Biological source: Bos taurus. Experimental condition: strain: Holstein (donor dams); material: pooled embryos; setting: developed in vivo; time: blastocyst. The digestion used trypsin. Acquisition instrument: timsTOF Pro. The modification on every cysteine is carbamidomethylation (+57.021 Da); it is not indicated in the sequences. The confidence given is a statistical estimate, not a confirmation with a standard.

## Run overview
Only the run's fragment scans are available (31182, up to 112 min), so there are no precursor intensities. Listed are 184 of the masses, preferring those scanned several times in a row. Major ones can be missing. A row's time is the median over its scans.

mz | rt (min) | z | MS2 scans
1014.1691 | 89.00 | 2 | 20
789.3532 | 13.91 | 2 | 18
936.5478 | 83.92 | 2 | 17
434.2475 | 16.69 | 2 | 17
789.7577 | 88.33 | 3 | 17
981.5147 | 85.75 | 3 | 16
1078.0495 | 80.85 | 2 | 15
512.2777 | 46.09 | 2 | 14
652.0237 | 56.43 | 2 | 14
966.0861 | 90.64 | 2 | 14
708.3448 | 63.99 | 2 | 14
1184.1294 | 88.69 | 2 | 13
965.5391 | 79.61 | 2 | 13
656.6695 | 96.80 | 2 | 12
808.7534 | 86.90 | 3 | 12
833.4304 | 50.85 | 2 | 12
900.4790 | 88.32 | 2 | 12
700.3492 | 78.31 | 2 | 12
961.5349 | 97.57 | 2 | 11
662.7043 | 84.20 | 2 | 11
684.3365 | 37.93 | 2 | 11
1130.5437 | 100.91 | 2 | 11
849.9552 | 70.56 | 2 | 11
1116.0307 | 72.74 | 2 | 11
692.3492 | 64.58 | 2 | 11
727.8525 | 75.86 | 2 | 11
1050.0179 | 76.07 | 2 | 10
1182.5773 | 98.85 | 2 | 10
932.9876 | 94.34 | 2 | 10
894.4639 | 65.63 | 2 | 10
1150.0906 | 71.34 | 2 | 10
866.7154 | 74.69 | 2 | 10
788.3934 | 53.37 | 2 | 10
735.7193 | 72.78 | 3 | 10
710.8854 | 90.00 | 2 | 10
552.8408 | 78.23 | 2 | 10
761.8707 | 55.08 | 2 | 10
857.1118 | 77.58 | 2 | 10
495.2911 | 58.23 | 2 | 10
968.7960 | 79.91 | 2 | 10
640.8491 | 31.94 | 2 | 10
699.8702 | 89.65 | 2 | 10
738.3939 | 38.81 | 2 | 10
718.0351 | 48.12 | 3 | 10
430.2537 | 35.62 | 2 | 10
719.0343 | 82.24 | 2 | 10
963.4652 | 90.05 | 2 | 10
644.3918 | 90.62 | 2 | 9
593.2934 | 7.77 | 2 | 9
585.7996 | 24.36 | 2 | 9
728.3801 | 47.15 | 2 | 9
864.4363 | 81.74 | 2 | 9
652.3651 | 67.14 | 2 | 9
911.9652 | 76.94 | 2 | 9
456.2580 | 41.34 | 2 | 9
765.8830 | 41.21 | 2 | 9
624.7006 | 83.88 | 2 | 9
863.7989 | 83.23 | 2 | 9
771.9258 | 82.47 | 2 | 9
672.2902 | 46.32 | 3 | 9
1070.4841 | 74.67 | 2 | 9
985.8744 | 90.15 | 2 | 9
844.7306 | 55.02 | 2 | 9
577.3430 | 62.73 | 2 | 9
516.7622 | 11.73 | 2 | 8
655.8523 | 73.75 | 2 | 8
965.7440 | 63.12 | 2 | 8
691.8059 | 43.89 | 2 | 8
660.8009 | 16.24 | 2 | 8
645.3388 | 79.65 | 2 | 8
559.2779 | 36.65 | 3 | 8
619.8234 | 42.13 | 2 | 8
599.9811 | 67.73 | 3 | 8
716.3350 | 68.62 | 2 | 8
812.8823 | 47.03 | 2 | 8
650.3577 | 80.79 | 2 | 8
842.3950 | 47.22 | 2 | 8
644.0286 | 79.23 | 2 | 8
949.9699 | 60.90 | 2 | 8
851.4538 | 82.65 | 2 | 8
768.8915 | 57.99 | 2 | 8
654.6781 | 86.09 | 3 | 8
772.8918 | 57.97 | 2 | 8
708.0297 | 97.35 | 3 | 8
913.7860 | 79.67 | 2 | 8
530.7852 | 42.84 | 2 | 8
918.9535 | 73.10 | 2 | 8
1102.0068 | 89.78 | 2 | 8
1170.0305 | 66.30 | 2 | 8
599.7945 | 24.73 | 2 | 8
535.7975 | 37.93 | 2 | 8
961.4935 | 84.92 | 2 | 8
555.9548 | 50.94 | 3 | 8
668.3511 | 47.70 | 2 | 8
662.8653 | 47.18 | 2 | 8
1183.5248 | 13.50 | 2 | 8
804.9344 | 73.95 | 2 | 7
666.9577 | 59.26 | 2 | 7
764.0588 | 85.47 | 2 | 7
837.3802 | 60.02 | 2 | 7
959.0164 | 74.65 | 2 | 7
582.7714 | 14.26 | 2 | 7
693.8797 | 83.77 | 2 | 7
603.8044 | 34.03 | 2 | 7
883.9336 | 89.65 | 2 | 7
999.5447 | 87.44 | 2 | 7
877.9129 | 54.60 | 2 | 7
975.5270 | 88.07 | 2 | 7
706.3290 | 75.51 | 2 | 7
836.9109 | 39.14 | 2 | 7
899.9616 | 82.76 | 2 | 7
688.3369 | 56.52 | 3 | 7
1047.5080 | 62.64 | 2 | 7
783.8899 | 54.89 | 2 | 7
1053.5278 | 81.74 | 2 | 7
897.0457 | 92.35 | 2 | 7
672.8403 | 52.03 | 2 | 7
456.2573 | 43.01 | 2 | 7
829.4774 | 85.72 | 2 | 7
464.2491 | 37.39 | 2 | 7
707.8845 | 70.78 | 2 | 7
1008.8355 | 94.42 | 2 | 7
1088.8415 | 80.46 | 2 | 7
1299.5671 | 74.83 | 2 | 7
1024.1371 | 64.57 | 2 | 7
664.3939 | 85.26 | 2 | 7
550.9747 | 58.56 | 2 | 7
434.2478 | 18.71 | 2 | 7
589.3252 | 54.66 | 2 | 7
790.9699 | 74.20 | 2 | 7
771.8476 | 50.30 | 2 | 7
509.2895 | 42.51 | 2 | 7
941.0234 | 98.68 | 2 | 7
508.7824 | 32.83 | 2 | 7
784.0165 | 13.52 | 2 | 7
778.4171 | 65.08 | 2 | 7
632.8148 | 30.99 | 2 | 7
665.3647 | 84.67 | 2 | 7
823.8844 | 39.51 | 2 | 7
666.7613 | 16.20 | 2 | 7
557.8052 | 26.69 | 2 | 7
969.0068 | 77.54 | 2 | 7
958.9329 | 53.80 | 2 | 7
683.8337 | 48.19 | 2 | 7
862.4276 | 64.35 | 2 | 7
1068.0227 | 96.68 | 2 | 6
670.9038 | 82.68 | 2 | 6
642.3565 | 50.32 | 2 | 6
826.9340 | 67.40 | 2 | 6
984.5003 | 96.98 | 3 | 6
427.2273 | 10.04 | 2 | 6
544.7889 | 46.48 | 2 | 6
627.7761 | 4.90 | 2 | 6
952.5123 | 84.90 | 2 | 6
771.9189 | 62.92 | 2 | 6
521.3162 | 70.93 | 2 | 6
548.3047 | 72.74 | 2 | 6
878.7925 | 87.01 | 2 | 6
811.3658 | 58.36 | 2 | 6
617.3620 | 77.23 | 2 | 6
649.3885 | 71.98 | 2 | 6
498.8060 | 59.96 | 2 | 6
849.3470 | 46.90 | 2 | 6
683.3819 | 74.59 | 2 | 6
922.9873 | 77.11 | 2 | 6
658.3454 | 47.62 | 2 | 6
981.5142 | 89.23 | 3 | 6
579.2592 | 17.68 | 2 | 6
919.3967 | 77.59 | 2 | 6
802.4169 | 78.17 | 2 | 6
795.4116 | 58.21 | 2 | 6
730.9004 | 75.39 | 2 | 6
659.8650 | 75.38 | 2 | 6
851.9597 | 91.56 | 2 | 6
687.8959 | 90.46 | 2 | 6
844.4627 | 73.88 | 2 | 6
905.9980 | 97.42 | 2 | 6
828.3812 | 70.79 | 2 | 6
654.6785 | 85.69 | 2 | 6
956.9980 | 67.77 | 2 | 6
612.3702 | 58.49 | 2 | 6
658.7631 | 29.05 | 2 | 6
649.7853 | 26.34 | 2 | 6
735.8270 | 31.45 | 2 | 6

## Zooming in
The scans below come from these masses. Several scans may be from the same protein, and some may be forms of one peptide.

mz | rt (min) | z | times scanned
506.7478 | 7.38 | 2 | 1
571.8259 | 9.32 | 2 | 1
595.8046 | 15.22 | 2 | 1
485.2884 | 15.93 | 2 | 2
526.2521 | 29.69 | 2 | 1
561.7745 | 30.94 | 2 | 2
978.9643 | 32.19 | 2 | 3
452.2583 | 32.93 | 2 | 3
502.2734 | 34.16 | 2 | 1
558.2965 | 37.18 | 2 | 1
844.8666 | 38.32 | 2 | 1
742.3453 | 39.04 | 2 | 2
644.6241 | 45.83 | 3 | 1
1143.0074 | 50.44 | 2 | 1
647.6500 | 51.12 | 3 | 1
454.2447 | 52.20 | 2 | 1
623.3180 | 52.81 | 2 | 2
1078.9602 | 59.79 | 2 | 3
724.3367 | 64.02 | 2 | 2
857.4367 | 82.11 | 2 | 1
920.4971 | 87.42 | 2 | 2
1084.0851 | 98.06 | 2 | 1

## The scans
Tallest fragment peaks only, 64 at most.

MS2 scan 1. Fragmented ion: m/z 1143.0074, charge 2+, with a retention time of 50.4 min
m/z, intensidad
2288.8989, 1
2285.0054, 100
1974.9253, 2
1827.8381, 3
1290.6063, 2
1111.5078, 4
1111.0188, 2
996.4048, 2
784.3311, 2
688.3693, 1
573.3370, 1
Marked peaks: 573.3370 (y(5)) | 688.3693 (y(6) +D) | 1827.8381 (y(17)) | 1974.9253 (y(18) +F) | 784.3311 (b(7)) | 996.4048 (b(9) +PD) | 2285.0054 (precursor)
Candidate: YM[Oxidation]FPAGTPDPEYPDDNGVRK (fairly confident, 90%)

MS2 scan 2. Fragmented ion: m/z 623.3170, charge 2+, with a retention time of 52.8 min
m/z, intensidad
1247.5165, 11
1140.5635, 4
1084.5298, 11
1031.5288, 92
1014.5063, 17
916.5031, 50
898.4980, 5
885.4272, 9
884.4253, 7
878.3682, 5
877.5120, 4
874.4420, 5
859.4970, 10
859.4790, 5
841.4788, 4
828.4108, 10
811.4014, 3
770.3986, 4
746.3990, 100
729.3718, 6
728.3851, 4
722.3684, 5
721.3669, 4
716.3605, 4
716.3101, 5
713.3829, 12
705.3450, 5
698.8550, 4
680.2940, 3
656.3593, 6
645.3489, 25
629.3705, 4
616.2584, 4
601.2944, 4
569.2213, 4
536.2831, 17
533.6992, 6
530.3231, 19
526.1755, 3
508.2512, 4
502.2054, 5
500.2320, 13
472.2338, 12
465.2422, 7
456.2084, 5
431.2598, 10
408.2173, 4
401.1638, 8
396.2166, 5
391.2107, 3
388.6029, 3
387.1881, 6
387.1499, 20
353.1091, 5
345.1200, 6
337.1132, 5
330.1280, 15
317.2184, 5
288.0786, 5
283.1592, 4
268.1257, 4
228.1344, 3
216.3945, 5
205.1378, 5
Marked peaks: 317.2184 (y(3) +LGK) | 431.2598 (y(4) +N) | 530.3231 (y(5) +V) | 645.3489 (y(6) +D) | 746.3990 (y(7) +T) | 859.4970 (y(8) +L) | 916.5031 (y(9) +G) | 1031.5288 (y(10) +D) | 330.1280 (b(3) +DVD) | 387.1499 (b(4) +G) | 500.2320 (b(5) +L) | 716.3101 (b(7) +TD) | 728.3851 (y(7)-H2O) | 729.3718 (y(7)-NH3) | 841.4788 (y(8)-H2O) | 898.4980 (y(9)-H2O) | 1014.5063 (y(10)-NH3) | 228.1344 (internal NL) | 387.1881 (internal DGLT)
Candidate: DVDGLTDVNLGK (confident, 99%)

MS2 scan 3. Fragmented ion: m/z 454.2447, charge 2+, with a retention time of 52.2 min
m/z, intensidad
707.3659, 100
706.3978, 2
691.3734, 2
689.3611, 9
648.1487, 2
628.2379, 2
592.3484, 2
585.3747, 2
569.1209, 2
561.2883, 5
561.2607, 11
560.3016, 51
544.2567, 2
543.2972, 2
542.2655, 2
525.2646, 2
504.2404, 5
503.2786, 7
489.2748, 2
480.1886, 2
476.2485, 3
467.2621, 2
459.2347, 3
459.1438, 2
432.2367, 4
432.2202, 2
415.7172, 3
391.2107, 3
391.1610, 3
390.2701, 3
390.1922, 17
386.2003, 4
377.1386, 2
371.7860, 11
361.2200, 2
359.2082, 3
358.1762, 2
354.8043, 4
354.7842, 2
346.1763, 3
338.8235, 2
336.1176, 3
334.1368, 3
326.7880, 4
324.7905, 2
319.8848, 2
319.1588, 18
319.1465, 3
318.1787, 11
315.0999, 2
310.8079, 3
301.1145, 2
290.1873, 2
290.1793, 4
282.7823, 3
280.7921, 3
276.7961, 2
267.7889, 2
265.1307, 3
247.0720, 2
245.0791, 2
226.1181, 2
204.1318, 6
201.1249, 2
Marked peaks: 204.1318 (y(2) +GK) | 319.1588 (y(3) +D) | 390.1922 (y(4) +A) | 503.2786 (y(5) +L) | 560.3016 (y(6) +G) | 707.3659 (y(7) +F) | 201.1249 (b(2) +SI) | 689.3611 (y(7)-H2O) | 318.1787 (internal IFG)
Candidate: SIFGLADGK (confident, 99%)

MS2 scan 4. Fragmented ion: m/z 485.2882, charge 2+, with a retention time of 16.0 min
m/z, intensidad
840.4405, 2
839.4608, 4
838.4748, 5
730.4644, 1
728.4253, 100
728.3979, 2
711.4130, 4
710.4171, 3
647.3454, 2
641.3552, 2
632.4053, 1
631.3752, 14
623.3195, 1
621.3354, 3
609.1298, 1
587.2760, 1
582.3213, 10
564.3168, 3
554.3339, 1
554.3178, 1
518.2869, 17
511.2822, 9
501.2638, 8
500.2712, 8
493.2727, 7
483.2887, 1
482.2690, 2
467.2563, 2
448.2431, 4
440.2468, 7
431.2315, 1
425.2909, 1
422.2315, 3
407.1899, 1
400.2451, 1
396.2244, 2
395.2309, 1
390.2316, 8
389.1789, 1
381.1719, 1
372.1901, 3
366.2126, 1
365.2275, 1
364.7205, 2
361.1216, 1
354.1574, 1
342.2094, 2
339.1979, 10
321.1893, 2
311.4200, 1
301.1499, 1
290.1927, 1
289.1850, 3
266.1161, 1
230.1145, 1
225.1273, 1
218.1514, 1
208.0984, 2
Marked peaks: 218.1514 (y(2) +AK) | 289.1850 (y(3) +A) | 390.2316 (y(4) +T) | 518.2869 (y(5) +Q) | 631.3752 (y(6) +I) | 728.4253 (y(7) +P) | 364.7205 (y(7)²⁺) | 339.1979 (b(3) +LQP) | 500.2712 (y(5)-H2O) | 501.2638 (y(5)-NH3) | 710.4171 (y(7)-H2O) | 711.4130 (y(7)-NH3) | 838.4748 (y(8)-H2O) | 839.4608 (y(8)-NH3) | 225.1273 (b(2)-NH3) | 321.1893 (b(3)-H2O) | 301.1499 (internal QTA) | 440.2468 (internal PIQT) | 467.2563 (internal QPIQ) | 511.2822 (internal PIQTA) | 582.3213 (internal PIQTAA)
Candidate: LQPIQTAAK (confident, 99%)

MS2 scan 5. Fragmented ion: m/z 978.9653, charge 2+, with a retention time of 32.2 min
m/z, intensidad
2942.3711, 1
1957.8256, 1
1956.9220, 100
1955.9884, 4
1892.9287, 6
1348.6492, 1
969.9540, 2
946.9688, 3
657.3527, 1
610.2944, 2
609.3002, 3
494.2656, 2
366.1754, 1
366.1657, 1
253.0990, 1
Marked peaks: 1348.6492 (y(12)) | 366.1754 (b(3) +DHI) | 494.2656 (b(4) +K) | 609.3002 (b(5) +D) | 946.9688 (precursor-CH4SO²⁺) | 969.9540 (precursor-H2O²⁺) | 1956.9220 (precursor)
Candidate: DHIKDPSLEEM[Oxidation]TEAAVR (tentative, 60%)

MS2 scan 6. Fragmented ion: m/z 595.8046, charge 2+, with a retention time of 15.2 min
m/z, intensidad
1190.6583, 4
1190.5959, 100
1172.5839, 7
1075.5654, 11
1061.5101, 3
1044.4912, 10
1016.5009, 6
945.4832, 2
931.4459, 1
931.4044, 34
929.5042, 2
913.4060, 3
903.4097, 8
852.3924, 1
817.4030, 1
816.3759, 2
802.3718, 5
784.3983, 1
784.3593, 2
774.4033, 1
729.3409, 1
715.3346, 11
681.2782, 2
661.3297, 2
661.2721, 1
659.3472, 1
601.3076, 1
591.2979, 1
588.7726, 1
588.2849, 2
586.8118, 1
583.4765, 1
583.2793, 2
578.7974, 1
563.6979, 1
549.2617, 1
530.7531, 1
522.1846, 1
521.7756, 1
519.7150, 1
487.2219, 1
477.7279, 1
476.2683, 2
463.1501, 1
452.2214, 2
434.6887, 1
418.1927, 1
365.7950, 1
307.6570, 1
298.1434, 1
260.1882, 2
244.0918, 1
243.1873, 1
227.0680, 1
Marked peaks: 591.2979 (y(5)) | 244.0918 (b(2) +EN) | 487.2219 (b(4) +RS) | 816.3759 (b(7) +LSE) | 1044.4912 (b(9) +EV) | 929.5042 (y(8)-H2O) | 227.0680 (b(2)-NH3) | 583.2793 (b(5)-NH3) | 1016.5009 (a(9)) | 1190.5959 (precursor)
Candidate: ENRSLSEEVK (fairly confident, 90%)

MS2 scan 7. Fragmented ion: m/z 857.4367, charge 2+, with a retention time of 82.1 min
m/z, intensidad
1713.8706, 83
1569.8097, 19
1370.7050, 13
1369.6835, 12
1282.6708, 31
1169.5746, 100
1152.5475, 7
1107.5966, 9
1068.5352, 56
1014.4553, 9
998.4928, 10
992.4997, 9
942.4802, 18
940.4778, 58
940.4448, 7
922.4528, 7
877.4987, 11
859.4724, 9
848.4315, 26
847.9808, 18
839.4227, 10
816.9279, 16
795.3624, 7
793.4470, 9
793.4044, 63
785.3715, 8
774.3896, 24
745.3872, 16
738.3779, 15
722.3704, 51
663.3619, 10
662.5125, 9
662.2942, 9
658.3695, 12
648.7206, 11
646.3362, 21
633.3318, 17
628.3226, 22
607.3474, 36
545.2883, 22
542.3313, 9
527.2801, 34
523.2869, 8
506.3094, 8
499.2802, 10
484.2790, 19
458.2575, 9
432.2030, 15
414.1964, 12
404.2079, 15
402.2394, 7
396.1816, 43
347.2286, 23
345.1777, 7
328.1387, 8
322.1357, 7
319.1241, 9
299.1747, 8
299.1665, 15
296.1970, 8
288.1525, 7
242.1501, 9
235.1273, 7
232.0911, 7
Marked peaks: 347.2286 (y(3) +SLK) | 607.3474 (y(5) +M[Oxidation]I) | 722.3704 (y(6) +D) | 793.4044 (y(7) +A) | 940.4778 (y(8) +F) | 1068.5352 (y(9) +Q) | 1169.5746 (y(10) +T) | 1282.6708 (y(11) +L) | 1369.6835 (y(12) +S) | 1569.8097 (y(14) +SL) | 232.0911 (b(3) +SGS) | 345.1777 (b(4) +L) | 432.2030 (b(5) +S) | 545.2883 (b(6) +L) | 646.3362 (b(7) +T) | 774.3896 (b(8) +Q) | 992.4997 (b(10) +FA) | 658.3695 (y(6)-CH4SO) | 922.4528 (y(8)-H2O) | 1152.5475 (y(10)-NH3) | 633.3318 (y(11)-NH3²⁺) | 414.1964 (b(5)-H2O) | 527.2801 (b(6)-H2O) | 628.3226 (b(7)-H2O) | 404.2079 (a(5)) | 848.4315 (precursor-H2O²⁺) | 1713.8706 (precursor) | 288.1525 (internal SLS)
Candidate: SGSLSLTQFADM[Oxidation]ISLK (confident, 99%)

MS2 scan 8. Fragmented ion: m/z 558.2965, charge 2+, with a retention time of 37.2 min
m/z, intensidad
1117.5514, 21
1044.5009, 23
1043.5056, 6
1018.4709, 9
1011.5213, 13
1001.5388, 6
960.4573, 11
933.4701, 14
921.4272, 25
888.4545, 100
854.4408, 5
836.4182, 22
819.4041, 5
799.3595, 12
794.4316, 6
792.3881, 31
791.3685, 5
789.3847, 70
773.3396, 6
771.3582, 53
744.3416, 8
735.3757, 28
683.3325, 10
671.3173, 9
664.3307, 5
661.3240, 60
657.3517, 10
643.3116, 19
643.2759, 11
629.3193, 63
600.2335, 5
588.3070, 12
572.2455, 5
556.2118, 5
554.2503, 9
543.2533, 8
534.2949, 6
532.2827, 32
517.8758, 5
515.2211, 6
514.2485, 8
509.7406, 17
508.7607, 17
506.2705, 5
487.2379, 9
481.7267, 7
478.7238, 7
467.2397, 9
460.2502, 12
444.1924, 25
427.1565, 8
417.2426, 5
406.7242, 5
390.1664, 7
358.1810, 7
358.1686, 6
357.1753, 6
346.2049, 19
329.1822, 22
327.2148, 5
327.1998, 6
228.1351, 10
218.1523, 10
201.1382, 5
Marked peaks: 218.1523 (y(2) +AK) | 346.2049 (y(3) +Q) | 532.2827 (y(4) +W) | 661.3240 (y(5) +E) | 789.3847 (y(6) +Q) | 888.4545 (y(7) +V) | 1001.5388 (y(8) +L) | 228.1351 (b(2) +NL) | 327.1998 (b(3) +V) | 329.1822 (y(3)-NH3) | 643.3116 (y(5)-H2O) | 357.1753 (internal VQE) | 515.2211 (internal EWQA) | 543.2533 (internal VQEW) | 572.2455 (internal QEWQ)
Candidate: NLVQEWQAK (confident, 99%)

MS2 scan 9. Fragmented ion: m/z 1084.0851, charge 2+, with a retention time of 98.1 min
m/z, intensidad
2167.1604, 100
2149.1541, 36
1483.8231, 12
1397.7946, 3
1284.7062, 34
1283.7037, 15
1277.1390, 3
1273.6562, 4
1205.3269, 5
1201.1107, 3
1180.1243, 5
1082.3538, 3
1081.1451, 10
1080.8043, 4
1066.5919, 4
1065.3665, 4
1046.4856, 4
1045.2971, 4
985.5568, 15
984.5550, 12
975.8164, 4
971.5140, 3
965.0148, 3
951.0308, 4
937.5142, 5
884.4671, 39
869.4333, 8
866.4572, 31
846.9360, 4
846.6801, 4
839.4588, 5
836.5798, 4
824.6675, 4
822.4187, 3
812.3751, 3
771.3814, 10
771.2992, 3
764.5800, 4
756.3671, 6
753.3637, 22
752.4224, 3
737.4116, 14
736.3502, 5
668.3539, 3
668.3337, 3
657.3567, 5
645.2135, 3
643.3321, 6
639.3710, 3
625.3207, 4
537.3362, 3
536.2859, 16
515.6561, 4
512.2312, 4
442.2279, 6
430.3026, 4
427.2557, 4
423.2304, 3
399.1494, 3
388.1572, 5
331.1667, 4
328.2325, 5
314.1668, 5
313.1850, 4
Marked peaks: 430.3026 (y(4)) | 984.5550 (y(8)) | 1283.7037 (y(11) +PTT) | 1483.8231 (y(13) +SL) | 771.3814 (b(7)) | 884.4671 (b(8) +L) | 866.4572 (b(8)-H2O) | 2167.1604 (precursor) | 427.2557 (internal LLAE) | 985.5568 (y(8) 13C)
Candidate: QLLAEESLPTTPFYFLLGK (fairly confident, 90%)

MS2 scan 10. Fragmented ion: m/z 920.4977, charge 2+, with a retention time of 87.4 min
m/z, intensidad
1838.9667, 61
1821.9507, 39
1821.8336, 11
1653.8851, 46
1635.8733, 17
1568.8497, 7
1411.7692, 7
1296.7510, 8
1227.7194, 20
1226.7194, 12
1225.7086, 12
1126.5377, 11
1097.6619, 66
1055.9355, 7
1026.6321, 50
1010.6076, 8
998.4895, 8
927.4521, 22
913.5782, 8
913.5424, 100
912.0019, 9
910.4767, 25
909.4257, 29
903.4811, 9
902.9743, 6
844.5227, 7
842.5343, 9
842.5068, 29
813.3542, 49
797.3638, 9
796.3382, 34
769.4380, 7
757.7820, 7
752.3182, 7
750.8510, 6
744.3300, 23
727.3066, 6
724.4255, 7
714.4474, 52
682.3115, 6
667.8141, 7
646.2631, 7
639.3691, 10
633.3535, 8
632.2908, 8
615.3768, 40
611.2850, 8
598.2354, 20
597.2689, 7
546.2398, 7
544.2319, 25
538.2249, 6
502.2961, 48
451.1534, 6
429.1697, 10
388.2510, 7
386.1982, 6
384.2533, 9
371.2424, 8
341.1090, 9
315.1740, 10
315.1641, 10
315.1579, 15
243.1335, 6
Marked peaks: 388.2510 (y(3) +QLK) | 502.2961 (y(4) +N) | 615.3768 (y(5) +L) | 714.4474 (y(6) +V) | 842.5068 (y(7) +Q) | 913.5424 (y(8) +A) | 1026.6321 (y(9) +I) | 1097.6619 (y(10) +A) | 1225.7086 (y(11) +Q) | 1296.7510 (y(12) +A) | 1411.7692 (y(13) +D) | 1653.8851 (y(15) +QN) | 315.1641 (b(3) +SVQ) | 544.2319 (b(5) +ND) | 927.4521 (b(9)) | 998.4895 (b(10) +A) | 1126.5377 (b(11) +Q) | 1635.8733 (y(15)-H2O) | 597.2689 (b(6)-H2O) | 598.2354 (b(6)-NH3) | 909.4257 (b(9)-H2O) | 912.0019 (precursor-NH3²⁺) | 429.1697 (internal QNDA) | 1226.7194 (y(11) 13C)
Candidate: SVQNDAQAIAQVLNQLK (confident, 99%)

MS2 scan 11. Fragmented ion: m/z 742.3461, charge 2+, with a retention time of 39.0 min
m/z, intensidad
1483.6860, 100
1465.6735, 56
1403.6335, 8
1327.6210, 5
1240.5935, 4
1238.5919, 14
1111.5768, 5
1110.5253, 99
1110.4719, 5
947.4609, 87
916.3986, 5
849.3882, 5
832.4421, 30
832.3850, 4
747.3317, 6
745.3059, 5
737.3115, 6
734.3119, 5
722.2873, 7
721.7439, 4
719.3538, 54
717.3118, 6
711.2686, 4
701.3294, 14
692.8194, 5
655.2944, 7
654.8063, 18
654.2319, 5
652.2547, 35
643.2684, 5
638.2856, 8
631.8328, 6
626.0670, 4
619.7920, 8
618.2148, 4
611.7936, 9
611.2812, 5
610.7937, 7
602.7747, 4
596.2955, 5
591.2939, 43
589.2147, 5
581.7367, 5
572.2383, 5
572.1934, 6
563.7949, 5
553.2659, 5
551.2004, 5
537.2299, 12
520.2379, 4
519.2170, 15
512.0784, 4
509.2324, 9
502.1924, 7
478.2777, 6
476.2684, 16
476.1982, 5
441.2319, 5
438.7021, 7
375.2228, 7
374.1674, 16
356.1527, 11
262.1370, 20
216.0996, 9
Marked peaks: 262.1370 (y(2) +DK) | 375.2228 (y(3) +I) | 476.2684 (y(4) +T) | 591.2939 (y(5) +D) | 719.3538 (y(6) +Q) | 832.4421 (y(7) +I) | 947.4609 (y(8) +D) | 1110.5253 (y(9) +Y) | 1238.5919 (y(10) +Q) | 619.7920 (y(10)²⁺) | 374.1674 (b(4)) | 537.2299 (b(5) +Y) | 652.2547 (b(6) +D) | 610.7937 (y(10)-H2O²⁺) | 611.2812 (y(10)-NH3²⁺) | 654.8063 (y(11)-NH3²⁺) | 356.1527 (b(4)-H2O) | 519.2170 (b(5)-H2O) | 747.3317 (b(7)-H2O) | 509.2324 (a(5)) | 1483.6860 (precursor) | 520.2379 (internal QYDI)
Candidate: TGSQYDIQDTIDK (confident, 99%)

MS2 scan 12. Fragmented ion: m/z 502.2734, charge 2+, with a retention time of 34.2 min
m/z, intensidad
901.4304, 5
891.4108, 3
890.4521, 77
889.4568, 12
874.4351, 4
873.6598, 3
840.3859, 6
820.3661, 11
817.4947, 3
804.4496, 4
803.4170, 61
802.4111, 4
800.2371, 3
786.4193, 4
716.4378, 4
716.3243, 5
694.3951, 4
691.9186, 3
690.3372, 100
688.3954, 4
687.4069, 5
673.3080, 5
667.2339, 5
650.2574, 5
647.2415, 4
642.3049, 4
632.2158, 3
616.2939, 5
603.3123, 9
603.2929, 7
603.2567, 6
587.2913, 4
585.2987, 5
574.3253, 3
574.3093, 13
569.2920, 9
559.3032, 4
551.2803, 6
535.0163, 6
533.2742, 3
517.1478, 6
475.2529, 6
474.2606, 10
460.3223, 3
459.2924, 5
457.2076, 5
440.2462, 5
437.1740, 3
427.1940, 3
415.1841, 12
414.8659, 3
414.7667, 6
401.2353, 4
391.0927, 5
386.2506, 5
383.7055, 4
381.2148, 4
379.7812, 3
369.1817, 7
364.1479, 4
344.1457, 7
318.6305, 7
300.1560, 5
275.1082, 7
Marked peaks: 474.2606 (y(4)) | 603.3123 (y(5) +E) | 690.3372 (y(6) +S) | 803.4170 (y(7) +I) | 890.4521 (y(8) +S) | 401.2353 (b(4)) | 587.2913 (b(6) +EG) | 585.2987 (y(5)-H2O) | 673.3080 (y(6)-NH3) | 569.2920 (b(6)-H2O) | 559.3032 (a(6))
Candidate: ISISEGIER (confident, 99%)

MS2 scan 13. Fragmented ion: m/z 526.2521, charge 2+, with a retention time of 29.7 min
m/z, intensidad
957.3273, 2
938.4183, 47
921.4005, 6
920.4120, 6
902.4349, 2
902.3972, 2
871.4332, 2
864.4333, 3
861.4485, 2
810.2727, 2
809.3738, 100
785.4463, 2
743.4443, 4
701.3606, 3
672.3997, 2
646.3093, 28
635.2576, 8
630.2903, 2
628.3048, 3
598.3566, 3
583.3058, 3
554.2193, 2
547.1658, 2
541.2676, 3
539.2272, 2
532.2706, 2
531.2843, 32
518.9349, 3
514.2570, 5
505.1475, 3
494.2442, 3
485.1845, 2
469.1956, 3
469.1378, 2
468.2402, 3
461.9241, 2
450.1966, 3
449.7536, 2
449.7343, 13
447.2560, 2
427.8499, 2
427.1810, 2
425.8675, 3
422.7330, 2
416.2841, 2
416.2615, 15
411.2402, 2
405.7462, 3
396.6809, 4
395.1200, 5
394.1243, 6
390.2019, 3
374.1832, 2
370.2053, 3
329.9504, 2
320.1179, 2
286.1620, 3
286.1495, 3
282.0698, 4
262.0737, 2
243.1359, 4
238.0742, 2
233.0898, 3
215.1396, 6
Marked peaks: 416.2615 (y(3) +LQR) | 531.2843 (y(4) +D) | 646.3093 (y(5) +D) | 809.3738 (y(6) +Y) | 938.4183 (y(7) +E) | 243.1359 (b(2) +LE) | 286.1495 (y(2)-NH3) | 514.2570 (y(4)-NH3) | 628.3048 (y(5)-H2O) | 396.6809 (y(6)-NH3²⁺) | 920.4120 (y(7)-H2O) | 921.4005 (y(7)-NH3) | 215.1396 (a(2)) | 394.1243 (internal YDD)
Candidate: LEYDDLQR (confident, 99%)

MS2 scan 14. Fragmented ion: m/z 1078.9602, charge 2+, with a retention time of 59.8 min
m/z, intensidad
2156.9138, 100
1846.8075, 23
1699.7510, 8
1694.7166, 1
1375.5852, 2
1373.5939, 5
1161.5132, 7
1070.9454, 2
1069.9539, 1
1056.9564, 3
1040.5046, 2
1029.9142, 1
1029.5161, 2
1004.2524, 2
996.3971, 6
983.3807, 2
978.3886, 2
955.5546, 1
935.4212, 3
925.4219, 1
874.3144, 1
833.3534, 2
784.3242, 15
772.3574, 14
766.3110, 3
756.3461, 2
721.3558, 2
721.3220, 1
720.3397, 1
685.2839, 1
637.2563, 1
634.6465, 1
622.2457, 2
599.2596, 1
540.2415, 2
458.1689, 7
Against scan 1, the neutral mass is about 128.09 Da lighter. Shared peaks include that scan's b(7) and b(9). Shifted by that mass: that scan's y(17) to 1699.7510 (y(16) here), y(18) to 1846.8075 (y(17) here).
Marked peaks: 772.3574 (y(7)) | 935.4212 (y(8) +Y) | 1161.5132 (y(10) +PE) | 1373.5939 (y(12) +PD) | 1699.7510 (y(16)) | 1846.8075 (y(17) +F) | 458.1689 (b(3) +YM[Oxidation]F) | 784.3242 (b(7)) | 996.3971 (b(9) +PD) | 766.3110 (b(7)-H2O) | 978.3886 (b(9)-H2O) | 1069.9539 (precursor-H2O²⁺) | 2156.9138 (precursor)
Candidate: YM[Oxidation]FPAGTPDPEYPDDNGVR (fairly confident, 90%)

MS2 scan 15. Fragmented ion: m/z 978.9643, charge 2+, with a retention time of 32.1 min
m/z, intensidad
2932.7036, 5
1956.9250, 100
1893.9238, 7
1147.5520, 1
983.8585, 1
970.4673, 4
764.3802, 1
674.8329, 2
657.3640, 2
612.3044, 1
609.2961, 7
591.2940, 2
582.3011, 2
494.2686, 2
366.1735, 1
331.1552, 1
Marked peaks: 674.8329 (y(12)²⁺) | 366.1735 (b(3) +DHI) | 494.2686 (b(4) +K) | 609.2961 (b(5) +D) | 1147.5520 (y(10)-NH3) | 591.2940 (b(5)-H2O) | 970.4673 (precursor-NH3²⁺) | 1956.9250 (precursor)
Candidate: DHIKDPSLEEM[Oxidation]TEAAVR (tentative, 60%)

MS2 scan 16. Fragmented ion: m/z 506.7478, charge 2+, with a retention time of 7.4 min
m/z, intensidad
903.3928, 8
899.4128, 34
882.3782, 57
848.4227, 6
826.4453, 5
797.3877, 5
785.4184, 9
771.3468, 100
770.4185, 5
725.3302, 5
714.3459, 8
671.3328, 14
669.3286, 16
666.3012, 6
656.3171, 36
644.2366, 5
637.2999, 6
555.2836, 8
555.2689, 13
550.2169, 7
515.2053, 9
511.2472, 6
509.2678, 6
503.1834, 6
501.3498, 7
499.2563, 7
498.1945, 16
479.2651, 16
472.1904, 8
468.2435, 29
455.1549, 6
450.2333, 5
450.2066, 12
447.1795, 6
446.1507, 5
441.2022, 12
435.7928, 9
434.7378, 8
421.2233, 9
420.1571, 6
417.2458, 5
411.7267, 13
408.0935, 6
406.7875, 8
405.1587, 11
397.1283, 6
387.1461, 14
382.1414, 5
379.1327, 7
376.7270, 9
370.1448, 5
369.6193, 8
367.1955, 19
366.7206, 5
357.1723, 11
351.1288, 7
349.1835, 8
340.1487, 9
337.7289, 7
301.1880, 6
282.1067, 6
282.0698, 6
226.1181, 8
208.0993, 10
Marked peaks: 367.1955 (y(3) +YGK) | 468.2435 (y(4) +T) | 555.2836 (y(5) +S) | 656.3171 (y(6) +T) | 771.3468 (y(7) +D) | 899.4128 (y(8) +Q) | 450.2066 (y(8)²⁺) | 357.1723 (b(3) +LQD) | 349.1835 (y(3)-H2O) | 450.2333 (y(4)-H2O) | 882.3782 (y(8)-NH3) | 340.1487 (b(3)-NH3) | 441.2022 (b(4)-NH3) | 405.1587 (internal DTST)
Candidate: LQDTSTYGK (confident, 99%)

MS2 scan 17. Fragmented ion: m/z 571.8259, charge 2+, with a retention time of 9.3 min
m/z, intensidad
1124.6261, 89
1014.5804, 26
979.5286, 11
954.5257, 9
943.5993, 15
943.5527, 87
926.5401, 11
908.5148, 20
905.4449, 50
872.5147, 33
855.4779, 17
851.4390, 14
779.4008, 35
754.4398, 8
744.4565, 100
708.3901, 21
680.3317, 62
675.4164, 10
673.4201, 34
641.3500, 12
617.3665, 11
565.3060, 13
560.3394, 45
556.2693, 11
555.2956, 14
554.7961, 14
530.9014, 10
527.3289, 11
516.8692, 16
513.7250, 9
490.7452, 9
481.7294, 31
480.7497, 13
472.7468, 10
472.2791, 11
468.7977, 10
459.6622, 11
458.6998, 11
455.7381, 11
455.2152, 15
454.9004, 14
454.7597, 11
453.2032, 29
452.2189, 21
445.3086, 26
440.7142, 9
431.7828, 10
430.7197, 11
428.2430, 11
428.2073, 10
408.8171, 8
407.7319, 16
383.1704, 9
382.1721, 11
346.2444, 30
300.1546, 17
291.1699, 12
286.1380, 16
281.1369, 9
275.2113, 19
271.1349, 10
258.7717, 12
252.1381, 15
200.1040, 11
Marked peaks: 275.2113 (y(2) +KK) | 346.2444 (y(3) +A) | 445.3086 (y(4) +V) | 560.3394 (y(5) +D) | 673.4201 (y(6) +L) | 744.4565 (y(7) +A) | 872.5147 (y(8) +Q) | 943.5527 (y(9) +A) | 472.2791 (y(9)²⁺) | 1014.5804 (y(10) +A) | 200.1040 (b(2) +QA) | 271.1349 (b(3) +A) | 855.4779 (y(8)-NH3) | 428.2430 (y(8)-NH3²⁺) | 926.5401 (y(9)-NH3) | 382.1721 (b(4)-NH3) | 452.2189 (b(5)-H2O) | 453.2032 (b(5)-NH3) | 565.3060 (b(6)-H2O) | 680.3317 (b(7)-H2O) | 779.4008 (b(8)-H2O) | 851.4390 (b(9)-NH3) | 979.5286 (b(10)-NH3) | 286.1380 (internal DVA) | 300.1546 (internal ALD)
Candidate: QAAQALDVAKK (confident, 99%)

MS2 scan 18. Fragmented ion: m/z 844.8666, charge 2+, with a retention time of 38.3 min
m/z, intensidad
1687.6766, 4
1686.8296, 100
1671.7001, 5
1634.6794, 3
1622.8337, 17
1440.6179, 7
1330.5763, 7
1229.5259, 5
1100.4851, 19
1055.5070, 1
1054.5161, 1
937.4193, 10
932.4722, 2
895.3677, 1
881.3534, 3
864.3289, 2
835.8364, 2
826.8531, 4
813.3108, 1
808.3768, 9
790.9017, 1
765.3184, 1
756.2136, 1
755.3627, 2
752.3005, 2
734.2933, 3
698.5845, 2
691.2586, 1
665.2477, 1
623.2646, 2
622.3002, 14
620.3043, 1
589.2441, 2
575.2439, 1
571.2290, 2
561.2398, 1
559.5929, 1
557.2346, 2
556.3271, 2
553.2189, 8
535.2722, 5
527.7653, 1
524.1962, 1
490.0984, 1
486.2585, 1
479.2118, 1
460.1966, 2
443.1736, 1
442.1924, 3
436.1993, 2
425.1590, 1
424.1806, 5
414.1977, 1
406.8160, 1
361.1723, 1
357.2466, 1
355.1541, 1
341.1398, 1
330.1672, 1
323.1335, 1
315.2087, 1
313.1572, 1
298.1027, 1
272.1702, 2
Marked peaks: 436.1993 (y(4)) | 535.2722 (y(5) +V) | 622.3002 (y(6) +S) | 808.3768 (y(7) +W) | 937.4193 (y(8) +E) | 1100.4851 (y(9) +Y) | 1229.5259 (y(10) +E) | 1330.5763 (y(11) +T) | 460.1966 (b(4)) | 589.2441 (b(5) +E) | 752.3005 (b(6) +Y) | 881.3534 (b(7) +E) | 1440.6179 (y(12)-H2O) | 341.1398 (b(3)-H2O) | 442.1924 (b(4)-H2O) | 443.1736 (b(4)-NH3) | 571.2290 (b(5)-H2O) | 734.2933 (b(6)-H2O) | 864.3289 (b(7)-NH3)
Candidate: ETQTEYEWSVDSSK (confident, 99%)

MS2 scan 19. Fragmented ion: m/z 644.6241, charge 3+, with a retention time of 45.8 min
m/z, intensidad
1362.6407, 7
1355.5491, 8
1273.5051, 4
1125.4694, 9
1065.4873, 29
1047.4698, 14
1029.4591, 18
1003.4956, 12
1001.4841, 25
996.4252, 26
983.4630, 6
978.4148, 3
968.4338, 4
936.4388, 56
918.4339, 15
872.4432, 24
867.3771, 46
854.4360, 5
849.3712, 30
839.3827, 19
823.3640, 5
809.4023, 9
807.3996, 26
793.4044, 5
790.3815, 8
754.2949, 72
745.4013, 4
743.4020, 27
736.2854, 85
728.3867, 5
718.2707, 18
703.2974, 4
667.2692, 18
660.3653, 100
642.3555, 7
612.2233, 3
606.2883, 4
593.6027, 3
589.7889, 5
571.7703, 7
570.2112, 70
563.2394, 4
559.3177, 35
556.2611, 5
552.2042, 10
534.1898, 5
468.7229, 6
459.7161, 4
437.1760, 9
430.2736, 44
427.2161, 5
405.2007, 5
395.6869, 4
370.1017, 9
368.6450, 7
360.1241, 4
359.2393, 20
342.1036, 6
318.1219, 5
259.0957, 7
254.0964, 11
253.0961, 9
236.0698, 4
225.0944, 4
Marked peaks: 359.2393 (y(3) +ALR) | 430.2736 (y(4) +A) | 559.3177 (y(5) +E) | 660.3653 (y(6) +T) | 807.3996 (y(7) +M[Oxidation]) | 936.4388 (y(8) +E) | 468.7229 (y(8)²⁺) | 1065.4873 (y(9) +E) | 589.7889 (y(10)²⁺ +L) | 1362.6407 (y(12) +PS) | 253.0961 (b(2) +DH) | 570.2112 (b(5) +TTD) | 667.2692 (b(6) +P) | 754.2949 (b(7) +S) | 867.3771 (b(8) +L) | 996.4252 (b(9) +E) | 1125.4694 (b(10) +E) | 563.2394 (b(10)²⁺) | 642.3555 (y(6)-H2O) | 743.4020 (y(7)-CH4SO) | 790.3815 (y(7)-NH3) | 395.6869 (y(7)-NH3²⁺) | 872.4432 (y(8)-CH4SO) | 918.4339 (y(8)-H2O) | 459.7161 (y(8)-H2O²⁺) | 1001.4841 (y(9)-CH4SO) | 1047.4698 (y(9)-H2O) | 437.1760 (b(4)-H2O) | 552.2042 (b(5)-H2O) | 736.2854 (b(7)-H2O) | 368.6450 (b(7)-H2O²⁺) | 849.3712 (b(8)-H2O) | 978.4148 (b(9)-H2O) | 1355.5491 (b(12)-H2O) | 225.0944 (a(2)) | 839.3827 (a(8)) | 968.4338 (a(9)) | 427.2161 (internal PSLE) | 556.2611 (internal PSLEE) | 703.2974 (internal PSLEEM[Oxidation])
Candidate: DHTTDPSLEEM[Oxidation]TEAALR (confident, 99%)

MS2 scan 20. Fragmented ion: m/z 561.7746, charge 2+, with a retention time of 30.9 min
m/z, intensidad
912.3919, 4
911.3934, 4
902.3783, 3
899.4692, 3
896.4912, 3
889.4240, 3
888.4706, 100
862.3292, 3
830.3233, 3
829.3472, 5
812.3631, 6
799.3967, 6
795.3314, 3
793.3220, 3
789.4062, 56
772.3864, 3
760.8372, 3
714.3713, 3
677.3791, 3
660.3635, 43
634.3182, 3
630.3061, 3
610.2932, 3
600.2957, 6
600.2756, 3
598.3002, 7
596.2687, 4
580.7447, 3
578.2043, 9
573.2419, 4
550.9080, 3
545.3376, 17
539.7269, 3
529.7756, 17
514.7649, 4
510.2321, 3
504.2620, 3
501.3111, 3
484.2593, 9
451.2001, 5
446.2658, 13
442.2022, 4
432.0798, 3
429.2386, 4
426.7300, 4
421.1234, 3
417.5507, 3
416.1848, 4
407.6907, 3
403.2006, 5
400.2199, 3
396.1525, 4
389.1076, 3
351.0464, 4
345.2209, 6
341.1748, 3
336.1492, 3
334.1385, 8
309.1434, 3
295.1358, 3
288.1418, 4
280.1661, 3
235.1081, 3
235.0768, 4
Marked peaks: 345.2209 (y(3) +GLR) | 446.2658 (y(4) +T) | 545.3376 (y(5) +V) | 660.3635 (y(6) +D) | 789.4062 (y(7) +E) | 888.4706 (y(8) +V) | 235.0768 (b(2) +SM[Oxidation]) | 334.1385 (b(3) +V) | 578.2043 (b(5) +ED) | 429.2386 (y(4)-NH3) | 772.3864 (y(7)-NH3) | 529.7756 (precursor-CH4SO²⁺)
Candidate: SM[Oxidation]VEDVTGLR (confident, 99%)

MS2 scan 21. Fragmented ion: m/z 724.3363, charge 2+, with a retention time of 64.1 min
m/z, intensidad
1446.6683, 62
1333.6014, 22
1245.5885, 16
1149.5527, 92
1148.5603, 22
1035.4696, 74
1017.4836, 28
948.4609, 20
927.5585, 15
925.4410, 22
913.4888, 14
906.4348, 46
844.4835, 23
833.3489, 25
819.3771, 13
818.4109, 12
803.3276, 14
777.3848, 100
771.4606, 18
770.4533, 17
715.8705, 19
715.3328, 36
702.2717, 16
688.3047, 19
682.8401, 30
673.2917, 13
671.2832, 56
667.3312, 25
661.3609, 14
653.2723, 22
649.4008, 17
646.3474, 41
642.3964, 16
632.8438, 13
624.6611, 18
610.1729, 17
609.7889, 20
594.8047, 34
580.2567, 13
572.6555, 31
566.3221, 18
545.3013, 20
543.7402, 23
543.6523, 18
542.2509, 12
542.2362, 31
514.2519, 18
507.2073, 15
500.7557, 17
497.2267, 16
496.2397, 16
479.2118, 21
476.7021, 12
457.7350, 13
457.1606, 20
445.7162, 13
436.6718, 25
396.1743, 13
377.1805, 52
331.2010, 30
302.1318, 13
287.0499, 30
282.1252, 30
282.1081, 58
Marked peaks: 545.3013 (y(5)) | 646.3474 (y(6) +T) | 777.3848 (y(7) +M) | 906.4348 (y(8) +E) | 1035.4696 (y(9) +E) | 1148.5603 (y(10) +L) | 542.2509 (b(5)) | 671.2832 (b(6) +E) | 609.7889 (y(11)-NH3²⁺) | 282.1081 (b(3)-H2O) | 653.2723 (b(6)-H2O) | 715.3328 (precursor-H2O²⁺) | 302.1318 (internal TEA)
Candidate: DPSLEEMTEAAVR (confident, 99%)

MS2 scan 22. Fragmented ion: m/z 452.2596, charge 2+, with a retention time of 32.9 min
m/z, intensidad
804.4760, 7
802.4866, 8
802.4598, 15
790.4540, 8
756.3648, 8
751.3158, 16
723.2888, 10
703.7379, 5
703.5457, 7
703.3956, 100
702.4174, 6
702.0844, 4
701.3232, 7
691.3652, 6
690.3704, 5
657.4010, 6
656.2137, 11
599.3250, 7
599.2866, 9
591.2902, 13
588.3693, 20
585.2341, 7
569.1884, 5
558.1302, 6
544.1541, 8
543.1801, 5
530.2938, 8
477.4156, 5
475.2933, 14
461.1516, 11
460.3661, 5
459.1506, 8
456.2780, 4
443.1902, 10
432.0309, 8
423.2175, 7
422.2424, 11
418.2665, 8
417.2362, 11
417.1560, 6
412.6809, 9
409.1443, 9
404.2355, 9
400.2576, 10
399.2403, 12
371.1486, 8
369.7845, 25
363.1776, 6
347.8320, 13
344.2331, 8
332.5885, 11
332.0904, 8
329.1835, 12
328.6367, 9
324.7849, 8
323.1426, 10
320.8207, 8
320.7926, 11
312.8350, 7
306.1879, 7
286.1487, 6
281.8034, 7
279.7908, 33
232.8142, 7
Marked peaks: 418.2665 (y(4)) | 475.2933 (y(5) +G) | 588.3693 (y(6) +L) | 703.3956 (y(7) +D) | 802.4598 (y(8) +V) | 400.2576 (y(4)-H2O) | 329.1835 (internal GLTG)
Candidate: TVDLGLTGK (confident, 99%)

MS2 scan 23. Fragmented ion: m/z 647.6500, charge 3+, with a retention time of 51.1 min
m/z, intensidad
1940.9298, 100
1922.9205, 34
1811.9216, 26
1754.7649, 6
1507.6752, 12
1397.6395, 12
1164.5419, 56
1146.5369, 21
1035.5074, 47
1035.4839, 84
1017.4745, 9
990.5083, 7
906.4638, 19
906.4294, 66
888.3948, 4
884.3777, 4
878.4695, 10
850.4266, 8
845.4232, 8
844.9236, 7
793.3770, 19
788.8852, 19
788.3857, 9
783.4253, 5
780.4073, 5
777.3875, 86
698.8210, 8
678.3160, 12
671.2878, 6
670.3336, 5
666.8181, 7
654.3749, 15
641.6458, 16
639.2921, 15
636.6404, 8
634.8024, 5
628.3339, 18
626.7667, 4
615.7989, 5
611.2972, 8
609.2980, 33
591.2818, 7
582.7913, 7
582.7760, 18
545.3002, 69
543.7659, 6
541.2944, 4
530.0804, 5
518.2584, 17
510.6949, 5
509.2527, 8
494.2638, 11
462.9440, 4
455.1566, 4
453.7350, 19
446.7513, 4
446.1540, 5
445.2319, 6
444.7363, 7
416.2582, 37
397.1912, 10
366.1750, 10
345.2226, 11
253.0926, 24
Compared with scan 21, this peptide measures about 493.27 Da heavier. Recurring here: that scan's y(5), y(7), y(8) and y(9). Moved by the same mass: that scan's b(5) to 1035.5074 (b(9) here), b(6) to 1164.5419 (b(10) here).
Marked peaks: 345.2226 (y(3) +AVR) | 416.2582 (y(4) +A) | 545.3002 (y(5) +E) | 777.3875 (y(7) +MT) | 906.4294 (y(8) +E) | 1035.4839 (y(9) +E) | 666.8181 (y(12)²⁺ +PSL) | 788.3857 (y(14)²⁺ +KD) | 844.9236 (y(15)²⁺ +I) | 253.0926 (b(2) +DH) | 366.1750 (b(3) +I) | 494.2638 (b(4) +K) | 609.2980 (b(5) +D) | 793.3770 (b(7) +PS) | 397.1912 (b(7)²⁺) | 906.4638 (b(8) +L) | 453.7350 (b(8)²⁺) | 1035.5074 (b(9) +E) | 518.2584 (b(9)²⁺) | 1164.5419 (b(10) +E) | 582.7760 (b(10)²⁺) | 698.8210 (b(12)²⁺ +MT) | 628.3339 (y(6)-H2O) | 1017.4745 (y(9)-H2O) | 591.2818 (b(5)-H2O) | 444.7363 (b(8)-H2O²⁺) | 509.2527 (b(9)-H2O²⁺) | 1146.5369 (b(10)-H2O) | 639.2921 (b(11)-H2O²⁺) | 1507.6752 (b(13)-H2O) | 878.4695 (a(8)) | 641.6458 (precursor-H2O³⁺) | 1940.9298 (precursor) | 845.4232 (y(15)²⁺ 13C)
Candidate: DHIKDPSLEEMTEAAVR (confident, 99%)

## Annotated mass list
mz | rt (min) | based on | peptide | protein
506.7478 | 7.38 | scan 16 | LQDTSTYGK | DSP
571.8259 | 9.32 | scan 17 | QAAQALDVAKK | alkaline phosphatase (E1BJE3)
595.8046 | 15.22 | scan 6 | ENRSLSEEVK | DSP
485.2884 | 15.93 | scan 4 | LQPIQTAAK | alkaline phosphatase (E1BJE3)
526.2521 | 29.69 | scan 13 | LEYDDLQR | DSP
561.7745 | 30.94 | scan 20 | SM[Oxidation]VEDVTGLR | DSP
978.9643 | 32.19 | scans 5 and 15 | DHIKDPSLEEM[Oxidation]TEAAVR (uncertain) | alkaline phosphatase (E1BJE3), if the peptide is right
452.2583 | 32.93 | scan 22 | TVDLGLTGK | ACAD9
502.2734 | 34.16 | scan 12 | ISISEGIER | DSP
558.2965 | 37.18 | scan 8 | NLVQEWQAK | alkaline phosphatase (E1BJE3)
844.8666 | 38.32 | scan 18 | ETQTEYEWSVDSSK | DSP
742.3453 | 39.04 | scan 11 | TGSQYDIQDTIDK | DSP
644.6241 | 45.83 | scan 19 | DHTTDPSLEEM[Oxidation]TEAALR | a variant or close relative of alkaline phosphatase (E1BJE3)
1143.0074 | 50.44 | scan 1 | YM[Oxidation]FPAGTPDPEYPDDNGVRK | a variant or close relative of alkaline phosphatase (E1BJE3)
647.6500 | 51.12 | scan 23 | DHIKDPSLEEMTEAAVR | alkaline phosphatase (E1BJE3)
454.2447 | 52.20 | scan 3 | SIFGLADGK | alkaline phosphatase (E1BJE3)
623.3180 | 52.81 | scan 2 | DVDGLTDVNLGK | MTHFD1L
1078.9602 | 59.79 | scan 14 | YM[Oxidation]FPAGTPDPEYPDDNGVR | a variant or close relative of alkaline phosphatase (E1BJE3)
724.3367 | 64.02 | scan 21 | DPSLEEMTEAAVR | alkaline phosphatase (E1BJE3)
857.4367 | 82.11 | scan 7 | SGSLSLTQFADM[Oxidation]ISLK | DSP
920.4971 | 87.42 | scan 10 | SVQNDAQAIAQVLNQLK | DSP
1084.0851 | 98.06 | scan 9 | QLLAEESLPTTPFYFLLGK | WDR75

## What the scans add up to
- Scans 1, 3, 4, 8, 14, 17, 19, 21 and 23: 9 peptides of alkaline phosphatase (LOC516378, E1BJE3) or of its close relatives. Scans 5 and 15 may belong here too.
- Scans 6, 7, 10, 11, 12, 13, 16, 18 and 20: 9 peptides of Desmoplakin (DSP, E1BKT9). These scans cover residues 721-737, 1411-1420, 1739-1746, 1962-1975, 2534-2546, 2559-2574, 2649-2657, 2782-2790 and 2810-2819 of its 2889 residues.